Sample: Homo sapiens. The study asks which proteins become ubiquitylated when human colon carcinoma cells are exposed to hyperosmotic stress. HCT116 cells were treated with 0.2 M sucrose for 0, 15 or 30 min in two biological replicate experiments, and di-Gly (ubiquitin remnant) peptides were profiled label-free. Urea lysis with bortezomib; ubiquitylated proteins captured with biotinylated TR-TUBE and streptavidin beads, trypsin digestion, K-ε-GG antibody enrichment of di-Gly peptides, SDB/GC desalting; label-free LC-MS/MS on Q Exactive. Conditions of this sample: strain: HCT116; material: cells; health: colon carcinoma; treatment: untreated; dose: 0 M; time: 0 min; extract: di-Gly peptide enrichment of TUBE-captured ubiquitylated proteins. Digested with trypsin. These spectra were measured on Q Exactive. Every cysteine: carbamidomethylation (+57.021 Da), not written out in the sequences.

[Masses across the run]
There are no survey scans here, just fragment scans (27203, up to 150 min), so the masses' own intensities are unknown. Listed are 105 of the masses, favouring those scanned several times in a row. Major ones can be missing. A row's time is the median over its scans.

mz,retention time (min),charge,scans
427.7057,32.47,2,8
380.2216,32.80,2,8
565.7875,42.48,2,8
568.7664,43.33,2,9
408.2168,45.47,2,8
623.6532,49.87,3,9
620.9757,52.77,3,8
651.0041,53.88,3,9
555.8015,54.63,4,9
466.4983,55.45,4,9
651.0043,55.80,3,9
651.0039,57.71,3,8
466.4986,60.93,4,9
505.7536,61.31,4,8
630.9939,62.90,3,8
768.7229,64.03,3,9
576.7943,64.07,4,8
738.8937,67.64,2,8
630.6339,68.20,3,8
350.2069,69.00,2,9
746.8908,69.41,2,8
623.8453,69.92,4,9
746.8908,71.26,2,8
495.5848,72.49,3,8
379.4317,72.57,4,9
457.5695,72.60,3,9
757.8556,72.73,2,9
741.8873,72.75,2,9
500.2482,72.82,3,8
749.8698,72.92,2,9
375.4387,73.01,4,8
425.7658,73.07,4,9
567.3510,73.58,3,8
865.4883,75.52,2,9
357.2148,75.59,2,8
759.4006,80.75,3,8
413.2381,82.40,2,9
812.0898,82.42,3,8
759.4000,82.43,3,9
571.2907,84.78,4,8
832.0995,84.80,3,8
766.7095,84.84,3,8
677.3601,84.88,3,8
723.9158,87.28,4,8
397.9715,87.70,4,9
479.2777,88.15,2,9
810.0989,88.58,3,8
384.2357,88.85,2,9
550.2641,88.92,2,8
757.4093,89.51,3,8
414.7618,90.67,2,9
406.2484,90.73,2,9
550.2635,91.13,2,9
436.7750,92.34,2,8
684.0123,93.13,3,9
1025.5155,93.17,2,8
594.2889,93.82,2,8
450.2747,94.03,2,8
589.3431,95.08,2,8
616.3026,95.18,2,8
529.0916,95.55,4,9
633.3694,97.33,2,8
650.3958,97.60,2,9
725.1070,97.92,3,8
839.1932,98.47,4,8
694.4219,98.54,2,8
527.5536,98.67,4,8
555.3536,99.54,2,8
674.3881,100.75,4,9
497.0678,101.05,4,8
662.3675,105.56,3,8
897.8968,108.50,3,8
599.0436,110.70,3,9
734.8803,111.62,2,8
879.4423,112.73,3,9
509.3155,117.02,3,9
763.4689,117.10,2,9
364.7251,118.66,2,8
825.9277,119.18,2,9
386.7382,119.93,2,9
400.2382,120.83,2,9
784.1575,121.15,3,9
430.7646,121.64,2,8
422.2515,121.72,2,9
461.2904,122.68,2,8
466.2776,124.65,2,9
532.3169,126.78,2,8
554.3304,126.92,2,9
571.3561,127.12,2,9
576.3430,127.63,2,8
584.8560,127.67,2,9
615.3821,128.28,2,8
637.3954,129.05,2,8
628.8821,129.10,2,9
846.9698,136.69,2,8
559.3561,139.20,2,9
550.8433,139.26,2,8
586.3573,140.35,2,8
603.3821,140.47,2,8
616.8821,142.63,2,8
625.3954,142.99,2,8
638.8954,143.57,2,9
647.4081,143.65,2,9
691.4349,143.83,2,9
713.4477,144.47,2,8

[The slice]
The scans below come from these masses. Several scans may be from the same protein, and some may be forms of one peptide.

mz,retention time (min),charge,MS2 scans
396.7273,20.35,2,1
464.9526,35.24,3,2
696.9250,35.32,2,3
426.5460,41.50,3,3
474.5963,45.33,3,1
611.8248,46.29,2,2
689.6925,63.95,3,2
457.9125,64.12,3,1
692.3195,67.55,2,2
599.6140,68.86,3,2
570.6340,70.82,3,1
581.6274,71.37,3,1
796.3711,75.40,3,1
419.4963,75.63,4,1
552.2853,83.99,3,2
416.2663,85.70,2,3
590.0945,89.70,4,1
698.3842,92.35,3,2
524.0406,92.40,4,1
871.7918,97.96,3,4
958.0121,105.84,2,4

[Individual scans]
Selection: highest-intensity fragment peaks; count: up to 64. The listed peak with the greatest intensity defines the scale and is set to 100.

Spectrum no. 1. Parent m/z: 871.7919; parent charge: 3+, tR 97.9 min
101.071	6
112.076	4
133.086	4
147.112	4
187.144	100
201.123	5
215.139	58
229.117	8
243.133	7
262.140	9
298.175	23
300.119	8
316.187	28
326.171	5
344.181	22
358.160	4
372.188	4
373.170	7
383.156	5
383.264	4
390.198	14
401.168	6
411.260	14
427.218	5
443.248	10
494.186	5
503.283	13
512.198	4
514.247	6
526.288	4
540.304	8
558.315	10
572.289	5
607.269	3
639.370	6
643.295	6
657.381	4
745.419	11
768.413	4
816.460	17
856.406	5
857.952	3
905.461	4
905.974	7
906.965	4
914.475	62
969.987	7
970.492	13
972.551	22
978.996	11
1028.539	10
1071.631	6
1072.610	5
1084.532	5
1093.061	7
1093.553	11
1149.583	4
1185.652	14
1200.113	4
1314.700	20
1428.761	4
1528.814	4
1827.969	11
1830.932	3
Candidates: unidentified

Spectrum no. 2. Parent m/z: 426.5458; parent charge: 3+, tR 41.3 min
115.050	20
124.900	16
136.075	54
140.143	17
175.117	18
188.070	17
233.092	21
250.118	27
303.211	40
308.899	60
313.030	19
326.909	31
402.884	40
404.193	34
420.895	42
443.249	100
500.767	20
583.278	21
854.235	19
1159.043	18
Candidates:
- NYDPQK(gg)DKR (likely, 80%)
- something else (long shot, 20%)
Fragment assignments:
* 136.075 = imm. Y
* 175.117 = y1
* 250.118 = a2
* 303.211 = y2
* 443.249 = y6^2
* 500.767 = y7^2

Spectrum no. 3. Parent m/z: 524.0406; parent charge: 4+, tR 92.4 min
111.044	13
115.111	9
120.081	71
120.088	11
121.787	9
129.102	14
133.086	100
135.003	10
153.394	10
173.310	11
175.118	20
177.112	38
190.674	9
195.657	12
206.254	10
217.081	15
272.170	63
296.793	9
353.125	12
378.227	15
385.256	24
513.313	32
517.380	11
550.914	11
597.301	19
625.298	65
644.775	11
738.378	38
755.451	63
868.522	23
Candidates:
- KYDAFLASESLIK(gg)QIPR (near certain, 99%)
Fragment assignments:
* 120.081 = imm. F
* 175.118 = y1
* 217.081 = internal SE
* 272.170 = y2
* 378.227 = y5^2
* 385.256 = y3
* 513.313 = y4
* 597.301 = a5
* 625.298 = b5
* 738.378 = b6
* 755.451 = y5
* 868.522 = y6

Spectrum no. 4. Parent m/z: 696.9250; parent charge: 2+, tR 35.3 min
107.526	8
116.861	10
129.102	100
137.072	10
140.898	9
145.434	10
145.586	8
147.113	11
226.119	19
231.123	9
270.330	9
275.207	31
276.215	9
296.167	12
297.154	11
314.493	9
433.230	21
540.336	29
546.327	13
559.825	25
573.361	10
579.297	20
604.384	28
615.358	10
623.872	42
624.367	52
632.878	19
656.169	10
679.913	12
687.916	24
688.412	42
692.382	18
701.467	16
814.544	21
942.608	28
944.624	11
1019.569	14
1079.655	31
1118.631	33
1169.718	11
Candidates:
- ANKHQIKQAVKK (near certain, 99%)
Fragment assignments:
* 129.102 = y1-H2O
* 147.113 = y1
* 275.207 = y2
* 296.167 = b3-H2O
* 297.154 = b3-NH3
* 433.230 = b4-H2O
* 540.336 = y9^2
* 559.825 = b10^2
* 579.297 = b5
* 604.384 = y10^2
* 615.358 = b11-NH3^2
* 623.872 = b11^2
* 687.916 = p-H2O^2
* 688.412 = p-NH3^2
* 692.382 = b6
* 701.467 = y6
* 814.544 = y7
* 942.608 = y8
* 1019.569 = b9
* 1079.655 = y9
* 1118.631 = b10

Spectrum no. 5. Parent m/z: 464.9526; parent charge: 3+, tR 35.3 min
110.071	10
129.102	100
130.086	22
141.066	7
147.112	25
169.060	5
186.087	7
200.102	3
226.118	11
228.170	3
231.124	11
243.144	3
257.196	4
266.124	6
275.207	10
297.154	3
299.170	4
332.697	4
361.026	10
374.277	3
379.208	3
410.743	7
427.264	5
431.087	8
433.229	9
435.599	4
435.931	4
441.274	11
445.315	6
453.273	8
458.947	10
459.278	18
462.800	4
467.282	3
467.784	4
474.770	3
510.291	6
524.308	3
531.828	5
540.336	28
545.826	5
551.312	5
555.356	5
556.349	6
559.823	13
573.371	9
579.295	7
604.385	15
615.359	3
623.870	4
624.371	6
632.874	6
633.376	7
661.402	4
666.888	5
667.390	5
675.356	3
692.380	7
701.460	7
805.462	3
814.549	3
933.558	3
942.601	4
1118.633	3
Same neutral mass as scan 4, at another charge and at about the same time. Recurring here: that scan's b11^2, y1, y2, y6, y7, y8, y9^2 and y10^2.
Candidates:
- ANKHQIKQAVKK (near certain, 99%)
Fragment assignments:
* 110.071 = imm. H
* 129.102 = y1-H2O
* 130.086 = y1-NH3
* 147.112 = y1
* 169.060 = b2-NH3
* 186.087 = b2
* 200.102 = internal QA
* 228.170 = internal VK
* 243.144 = internal NK
* 257.196 = y2-H2O
* 266.124 = internal HQ
* 275.207 = y2
* 297.154 = b3-NH3
* 299.170 = internal QAV
* 374.277 = y3
* 379.208 = internal HQI
* 410.743 = b7^2
* 427.264 = internal KQAV
* 433.229 = b4-H2O
* 441.274 = y11^3
* 445.315 = y4
* 458.947 = p-H2O^3
* 459.278 = p-NH3^3
* 474.770 = b8^2
* 510.291 = b9^2
* 531.828 = y9-NH3^2
* 540.336 = y9^2
* 551.312 = b10-NH3^2
* 556.349 = y5-NH3
* 559.823 = b10^2
* 573.371 = y5
* 579.295 = b5
* 604.385 = y10^2
* 615.359 = b11-NH3^2
* 623.870 = b11^2
* 661.402 = y11^2
* 675.356 = b6-NH3
* 692.380 = b6
* 701.460 = y6
* 814.549 = y7
* 942.601 = y8
* 1118.633 = b10

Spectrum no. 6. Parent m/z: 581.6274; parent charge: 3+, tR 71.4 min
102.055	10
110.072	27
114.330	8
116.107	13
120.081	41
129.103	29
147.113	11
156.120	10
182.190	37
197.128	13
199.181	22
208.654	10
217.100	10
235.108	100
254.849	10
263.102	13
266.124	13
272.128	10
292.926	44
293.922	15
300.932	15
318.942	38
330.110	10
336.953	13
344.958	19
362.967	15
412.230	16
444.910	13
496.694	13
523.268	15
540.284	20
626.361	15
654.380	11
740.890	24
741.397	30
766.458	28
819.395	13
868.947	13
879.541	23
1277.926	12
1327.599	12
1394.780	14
Candidates:
- DFDDEK(gg)ILIQHQK (near certain, 99%)
Fragment assignments:
* 102.055 = imm. E
* 110.072 = imm. H
* 120.081 = imm. F
* 129.103 = y1-H2O
* 147.113 = y1
* 235.108 = a2
* 263.102 = b2
* 412.230 = y3
* 523.268 = y4-NH3
* 540.284 = y4
* 740.890 = y11^2
* 741.397 = y11^2 13C
* 766.458 = y6
* 879.541 = y7

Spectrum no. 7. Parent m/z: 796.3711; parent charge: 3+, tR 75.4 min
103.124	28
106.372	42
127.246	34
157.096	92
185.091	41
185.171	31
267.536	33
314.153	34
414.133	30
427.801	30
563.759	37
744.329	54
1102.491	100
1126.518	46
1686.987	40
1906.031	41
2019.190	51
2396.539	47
Candidates:
- SPPGGPEPQDK(gg)GPDGLSFYGDR (toss-up, 60%)
- something else (toss-up, 40%)
Fragment assignments:
* 157.096 = a2
* 185.091 = b2
* 563.759 = y10^2
* 744.329 = y6
* 1126.518 = y10

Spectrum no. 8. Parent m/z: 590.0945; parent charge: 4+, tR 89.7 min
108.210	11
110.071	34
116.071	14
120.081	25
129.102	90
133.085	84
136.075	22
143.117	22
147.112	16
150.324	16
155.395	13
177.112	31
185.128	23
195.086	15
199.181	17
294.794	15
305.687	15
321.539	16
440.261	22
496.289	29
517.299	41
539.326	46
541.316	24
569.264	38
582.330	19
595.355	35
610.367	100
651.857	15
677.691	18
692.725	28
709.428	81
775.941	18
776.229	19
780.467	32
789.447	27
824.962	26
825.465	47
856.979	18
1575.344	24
Candidates:
- STIKFQMKKVLCLAVAVGHVK (very likely, 90%)
Fragment assignments:
* 110.071 = imm. H
* 120.081 = imm. F
* 129.102 = y1-H2O
* 147.112 = y1
* 305.687 = y6^2
* 440.261 = y4
* 539.326 = y5
* 610.367 = y6
* 709.428 = y7
* 780.467 = y8
* 789.447 = b13^2
* 824.962 = b14^2
* 825.465 = b14^2 13C

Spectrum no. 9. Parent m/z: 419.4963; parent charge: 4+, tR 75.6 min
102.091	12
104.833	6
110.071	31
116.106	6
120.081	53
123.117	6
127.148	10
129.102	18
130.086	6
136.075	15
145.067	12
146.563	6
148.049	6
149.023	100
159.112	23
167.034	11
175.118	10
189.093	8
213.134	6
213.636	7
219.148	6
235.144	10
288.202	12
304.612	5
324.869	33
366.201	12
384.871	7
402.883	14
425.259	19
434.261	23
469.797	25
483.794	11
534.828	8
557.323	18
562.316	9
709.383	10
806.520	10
Candidates:
- RIRDVINVFHHLR (near certain, 99%)
Fragment assignments:
* 110.071 = imm. H
* 120.081 = imm. F
* 175.118 = y1
* 213.134 = y3^2
* 288.202 = y2
* 425.259 = y3
* 434.261 = b7^2
* 483.794 = b8^2
* 557.323 = b9^2
* 562.316 = y4
* 709.383 = y5

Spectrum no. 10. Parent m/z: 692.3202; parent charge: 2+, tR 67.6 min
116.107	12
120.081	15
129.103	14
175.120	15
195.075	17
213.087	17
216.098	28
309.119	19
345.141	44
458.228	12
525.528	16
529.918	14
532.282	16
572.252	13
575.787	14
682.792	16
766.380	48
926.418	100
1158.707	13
Candidates:
- (ac)-STNICSFK(gg)DR (near certain, 99%)
Fragment assignments:
* 120.081 = imm. F
* 175.120 = y1
* 213.087 = b2-H2O
* 216.098 = internal TN
* 345.141 = b3
* 458.228 = b4
* 532.282 = y3
* 766.380 = y5
* 926.418 = y6

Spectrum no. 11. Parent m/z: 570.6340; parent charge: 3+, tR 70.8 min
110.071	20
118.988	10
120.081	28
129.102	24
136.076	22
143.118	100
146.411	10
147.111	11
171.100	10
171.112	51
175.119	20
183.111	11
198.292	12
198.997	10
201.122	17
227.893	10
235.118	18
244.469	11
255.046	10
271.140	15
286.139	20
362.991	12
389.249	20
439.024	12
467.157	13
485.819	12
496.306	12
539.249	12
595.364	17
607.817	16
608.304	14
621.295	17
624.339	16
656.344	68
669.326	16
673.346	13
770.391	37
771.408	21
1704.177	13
Candidates:
- AVDIPHM(ox)DIEALK(gg)K (very likely, 90%)
Fragment assignments:
* 110.071 = imm. H
* 129.102 = y1-H2O
* 143.118 = a2
* 147.111 = y1
* 171.112 = b2
* 235.118 = internal PH
* 286.139 = b3
* 389.249 = y2
* 607.817 = y9^2
* 624.339 = y10-CH4SO^2
* 656.344 = y10^2
* 770.391 = y12^2

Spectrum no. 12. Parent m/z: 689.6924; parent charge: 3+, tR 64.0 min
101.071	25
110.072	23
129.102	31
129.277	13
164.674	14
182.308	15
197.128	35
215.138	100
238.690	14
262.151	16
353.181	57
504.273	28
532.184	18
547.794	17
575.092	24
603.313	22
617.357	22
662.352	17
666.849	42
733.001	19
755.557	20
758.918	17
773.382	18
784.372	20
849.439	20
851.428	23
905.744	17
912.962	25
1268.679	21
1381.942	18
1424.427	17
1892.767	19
Candidates:
- EIQVQHPAAK(gg)SM(ox)IEISR (very likely, 90%)
Fragment assignments:
* 101.071 = imm. Q
* 110.072 = imm. H
* 215.138 = a2
* 262.151 = y2
* 353.181 = b3-H2O
* 504.273 = y4
* 617.357 = y5
* 666.849 = y11^2
* 773.382 = b13-H2O^2
* 851.428 = y7
* 912.962 = y15^2

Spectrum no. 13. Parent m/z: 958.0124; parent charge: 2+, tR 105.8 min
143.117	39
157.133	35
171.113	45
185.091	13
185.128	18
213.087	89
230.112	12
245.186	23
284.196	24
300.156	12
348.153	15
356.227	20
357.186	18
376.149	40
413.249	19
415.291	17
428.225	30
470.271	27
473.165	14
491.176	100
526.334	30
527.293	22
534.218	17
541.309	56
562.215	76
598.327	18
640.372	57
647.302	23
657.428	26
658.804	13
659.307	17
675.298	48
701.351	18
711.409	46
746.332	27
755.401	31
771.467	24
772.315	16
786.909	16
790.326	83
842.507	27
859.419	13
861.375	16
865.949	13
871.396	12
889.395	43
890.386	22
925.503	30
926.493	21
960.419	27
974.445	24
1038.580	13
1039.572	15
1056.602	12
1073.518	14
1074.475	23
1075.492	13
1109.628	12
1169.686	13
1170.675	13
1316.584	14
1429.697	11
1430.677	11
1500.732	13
Candidates:
- LAPDYDALDVANK(gg)IGII (near certain, 99%)
Fragment assignments:
* 157.133 = a2
* 185.128 = b2
* 245.186 = y2
* 284.196 = y3-H2O
* 300.156 = internal DAL
* 376.149 = internal PDY
* 413.249 = internal K(gg)IG
* 415.291 = y4
* 428.225 = internal ANK(gg)
* 470.271 = internal NK(gg)I
* 491.176 = internal PDYD
* 526.334 = internal K(gg)IGI
* 527.293 = internal VANK(gg)
* 541.309 = internal ANK(gg)I
* 562.215 = internal PDYDA
* 647.302 = a6
* 657.428 = y5
* 675.298 = b6
* 746.332 = b7
* 771.467 = y6
* 842.507 = y7
* 859.419 = b8
* 865.949 = y15^2
* 974.445 = b9
* 1039.572 = y9-NH3
* 1056.602 = y9
* 1073.518 = b10
* 1169.686 = y10
* 1500.732 = b13

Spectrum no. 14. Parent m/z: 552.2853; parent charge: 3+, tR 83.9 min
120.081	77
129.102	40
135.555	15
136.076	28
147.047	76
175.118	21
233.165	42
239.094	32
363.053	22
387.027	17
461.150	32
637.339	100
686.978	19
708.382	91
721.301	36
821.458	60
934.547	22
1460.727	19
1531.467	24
Candidates:
- IFDSEEILAGYK(gg)R (very likely, 90%)
Fragment assignments:
* 120.081 = imm. F
* 136.076 = imm. Y
* 175.118 = y1
* 233.165 = a2
* 461.150 = internal DSEE
* 637.339 = y4
* 708.382 = y5
* 721.301 = b6
* 821.458 = y6
* 934.547 = y7

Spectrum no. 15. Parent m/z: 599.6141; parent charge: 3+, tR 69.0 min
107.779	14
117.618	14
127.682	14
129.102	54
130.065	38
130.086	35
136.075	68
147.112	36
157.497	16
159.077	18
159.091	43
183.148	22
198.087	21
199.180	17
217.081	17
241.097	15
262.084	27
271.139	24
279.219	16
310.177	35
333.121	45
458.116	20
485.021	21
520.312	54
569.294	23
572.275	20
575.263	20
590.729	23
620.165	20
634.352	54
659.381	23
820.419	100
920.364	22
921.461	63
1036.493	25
Candidates:
- M(ox)NAK(gg)WDTGENPIYK (near certain, 99%)
Fragment assignments:
* 129.102 = y1-H2O
* 130.086 = y1-NH3
* 136.075 = imm. Y
* 147.112 = y1
* 159.077 = internal TG
* 159.091 = imm. W
* 198.087 = b2-CH4SO
* 217.081 = internal DT
* 262.084 = b2
* 310.177 = y2
* 333.121 = b3
* 520.312 = y4
* 575.263 = b4
* 634.352 = y5
* 820.419 = y7
* 921.461 = y8
* 1036.493 = y9

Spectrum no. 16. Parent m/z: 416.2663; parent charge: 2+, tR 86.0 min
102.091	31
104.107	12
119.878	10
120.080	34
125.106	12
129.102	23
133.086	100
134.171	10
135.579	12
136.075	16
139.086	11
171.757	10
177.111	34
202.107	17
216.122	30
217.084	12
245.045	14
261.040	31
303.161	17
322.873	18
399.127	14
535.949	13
Candidates: no reliable match

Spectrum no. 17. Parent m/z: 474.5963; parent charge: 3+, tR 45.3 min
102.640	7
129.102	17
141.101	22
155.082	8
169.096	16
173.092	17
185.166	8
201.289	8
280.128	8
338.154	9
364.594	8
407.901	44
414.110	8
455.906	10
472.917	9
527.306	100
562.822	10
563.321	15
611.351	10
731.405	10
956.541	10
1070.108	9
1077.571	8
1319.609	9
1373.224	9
Candidates:
- EAPAPPKAEAK(gg)AK (very likely, 85%)
- something else (long shot, 15%)
Fragment assignments:
* 129.102 = y1-H2O
* 141.101 = internal AP-CO
* 169.096 = internal AP
* 173.092 = a2
* 280.128 = b3-H2O
* 407.901 = y11^3
* 527.306 = y9^2
* 562.822 = y10^2
* 611.351 = y11^2
* 731.405 = y6

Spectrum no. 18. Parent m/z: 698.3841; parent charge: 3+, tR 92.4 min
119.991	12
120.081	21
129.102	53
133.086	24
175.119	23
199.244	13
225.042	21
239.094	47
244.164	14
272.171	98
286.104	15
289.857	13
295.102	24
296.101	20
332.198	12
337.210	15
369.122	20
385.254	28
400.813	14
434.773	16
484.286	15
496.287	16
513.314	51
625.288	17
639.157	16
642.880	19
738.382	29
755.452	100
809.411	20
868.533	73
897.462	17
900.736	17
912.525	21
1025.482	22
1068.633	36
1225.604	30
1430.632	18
Same neutral mass as scan 3, at another charge and at about the same time. Shared peaks include scan 3's b5, b6, y1, y2, y3, y4, y5 and y6.
Candidates:
- KYDAFLASESLIK(gg)QIPR (near certain, 99%)
Fragment assignments:
* 120.081 = imm. F
* 175.119 = y1
* 272.171 = y2
* 332.198 = internal AFL
* 385.254 = y3
* 434.773 = y6^2
* 484.286 = internal IK(gg)Q
* 496.287 = y4-NH3
* 513.314 = y4
* 625.288 = b5
* 642.880 = y10^2
* 738.382 = b6
* 755.452 = y5
* 809.411 = b7
* 868.533 = y6
* 1025.482 = b9
* 1068.633 = y8
* 1225.604 = b11

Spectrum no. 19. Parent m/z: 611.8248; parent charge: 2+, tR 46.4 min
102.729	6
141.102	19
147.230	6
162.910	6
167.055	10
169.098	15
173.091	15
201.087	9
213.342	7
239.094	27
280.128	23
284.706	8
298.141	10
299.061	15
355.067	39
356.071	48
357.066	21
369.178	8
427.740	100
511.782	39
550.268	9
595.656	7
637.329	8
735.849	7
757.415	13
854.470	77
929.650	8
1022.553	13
Candidates:
- EAPAPPK(gg)AEAK (likely, 75%)
- EAPAPPKAEAK(gg) (long shot, 15%)
Fragment assignments, taking the likeliest candidate:
* 141.102 = internal AP-CO
* 169.098 = internal AP
* 173.091 = a2
* 201.087 = b2
* 280.128 = b3-H2O
* 298.141 = b3
* 369.178 = b4
* 427.740 = y7^2
* 511.782 = y9^2
* 637.329 = internal PPK(gg)AE
* 757.415 = y6
* 854.470 = y7
* 1022.553 = y9

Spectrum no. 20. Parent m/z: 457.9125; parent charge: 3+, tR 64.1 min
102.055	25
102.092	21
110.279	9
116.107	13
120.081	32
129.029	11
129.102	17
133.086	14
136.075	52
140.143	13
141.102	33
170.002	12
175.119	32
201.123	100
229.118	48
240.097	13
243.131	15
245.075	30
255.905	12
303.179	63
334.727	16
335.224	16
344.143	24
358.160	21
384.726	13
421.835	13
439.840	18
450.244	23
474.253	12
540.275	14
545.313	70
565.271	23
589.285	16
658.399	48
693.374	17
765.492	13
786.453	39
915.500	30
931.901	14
Candidates:
- VEDLEQLK(gg)QR (near certain, 99%)
Fragment assignments:
* 102.055 = imm. E
* 175.119 = y1
* 201.123 = a2
* 229.118 = b2
* 243.131 = internal LE
* 245.075 = internal ED
* 303.179 = y2
* 344.143 = b3
* 358.160 = internal EDL
* 545.313 = y3
* 658.399 = y4
* 786.453 = y5
* 915.500 = y6

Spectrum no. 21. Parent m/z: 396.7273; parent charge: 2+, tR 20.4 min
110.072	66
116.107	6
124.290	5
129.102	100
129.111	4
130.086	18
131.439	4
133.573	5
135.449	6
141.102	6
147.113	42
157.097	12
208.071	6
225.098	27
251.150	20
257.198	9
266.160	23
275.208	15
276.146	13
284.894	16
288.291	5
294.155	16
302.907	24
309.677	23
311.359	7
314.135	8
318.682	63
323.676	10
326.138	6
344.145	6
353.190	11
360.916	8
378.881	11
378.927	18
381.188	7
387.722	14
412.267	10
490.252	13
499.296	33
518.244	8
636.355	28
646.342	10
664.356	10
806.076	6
Candidates:
- GVHSHKK (likely, 65%)
- something else (long shot, 35%)
Fragment assignments:
* 110.072 = imm. H
* 129.102 = a2
* 130.086 = y1-NH3
* 147.113 = y1
* 157.097 = b2
* 225.098 = internal HS
* 257.198 = y2-H2O
* 266.160 = a3
* 275.208 = y2
* 276.146 = b3-H2O
* 294.155 = b3
* 309.677 = y5-H2O^2
* 318.682 = y5^2
* 323.676 = b6^2
* 353.190 = a4
* 381.188 = b4
* 387.722 = p-H2O^2
* 412.267 = y3
* 490.252 = a5
* 499.296 = y4
* 518.244 = b5
* 636.355 = y5
* 646.342 = b6

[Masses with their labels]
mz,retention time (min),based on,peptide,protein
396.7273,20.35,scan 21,GVHSHKK (uncertain),"RPL23A, if the peptide is right"
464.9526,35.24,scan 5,ANKHQIKQAVKK,RPL23A
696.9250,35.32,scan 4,ANKHQIKQAVKK,RPL23A
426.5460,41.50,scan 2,NYDPQK(gg)DKR (uncertain),"RPL10A, if the peptide is right"
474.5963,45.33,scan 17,EAPAPPKAEAK(gg)AK,RPL23A
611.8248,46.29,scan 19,EAPAPPK(gg)AEAK (site uncertain),RPL23A
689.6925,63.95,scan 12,EIQVQHPAAK(gg)SM(ox)IEISR,CCT3
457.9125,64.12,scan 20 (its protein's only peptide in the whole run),VEDLEQLK(gg)QR,PCNT (rests on one peptide)
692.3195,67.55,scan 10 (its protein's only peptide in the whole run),(ac)-STNICSFK(gg)DR,FAM72A (or a close relative) (rests on one peptide)
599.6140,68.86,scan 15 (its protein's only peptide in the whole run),M(ox)NAK(gg)WDTGENPIYK,ITGB1 (rests on one peptide)
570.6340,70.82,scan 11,AVDIPHM(ox)DIEALK(gg)K,RPL10A
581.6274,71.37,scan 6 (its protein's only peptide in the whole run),DFDDEK(gg)ILIQHQK,ZNF207 (rests on one peptide)
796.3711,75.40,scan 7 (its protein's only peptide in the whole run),SPPGGPEPQDK(gg)GPDGLSFYGDR (uncertain),"CARD10, if the peptide is right (rests on one peptide)"
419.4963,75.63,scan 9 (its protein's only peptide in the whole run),RIRDVINVFHHLR,CCNL1 (rests on one peptide)
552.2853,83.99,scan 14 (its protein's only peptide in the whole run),IFDSEEILAGYK(gg)R,NARS1 (rests on one peptide)
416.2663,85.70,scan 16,unknown,-
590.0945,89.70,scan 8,STIKFQMKKVLCLAVAVGHVK,RPL10A
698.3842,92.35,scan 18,KYDAFLASESLIK(gg)QIPR,RPL10A
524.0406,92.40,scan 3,KYDAFLASESLIK(gg)QIPR,RPL10A
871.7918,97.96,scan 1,unknown,-
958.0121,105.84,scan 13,LAPDYDALDVANK(gg)IGII,RPL23A

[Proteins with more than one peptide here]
- Scans 3, 8, 11 and 18: 3 peptides of Large ribosomal subunit protein uL1 (RPL10A, P62906). These scans cover residues 79-92, 106-122 and 153-173 of its 217 residues. Scan 2 may belong here too.
- Scans 4, 5, 13, 17 and 19: 4 peptides of Large ribosomal subunit protein uL23 (RPL23A, P62750). These scans cover residues 8-20, 104-115 and 140-156 of its 156 residues. Scan 21 may belong here too.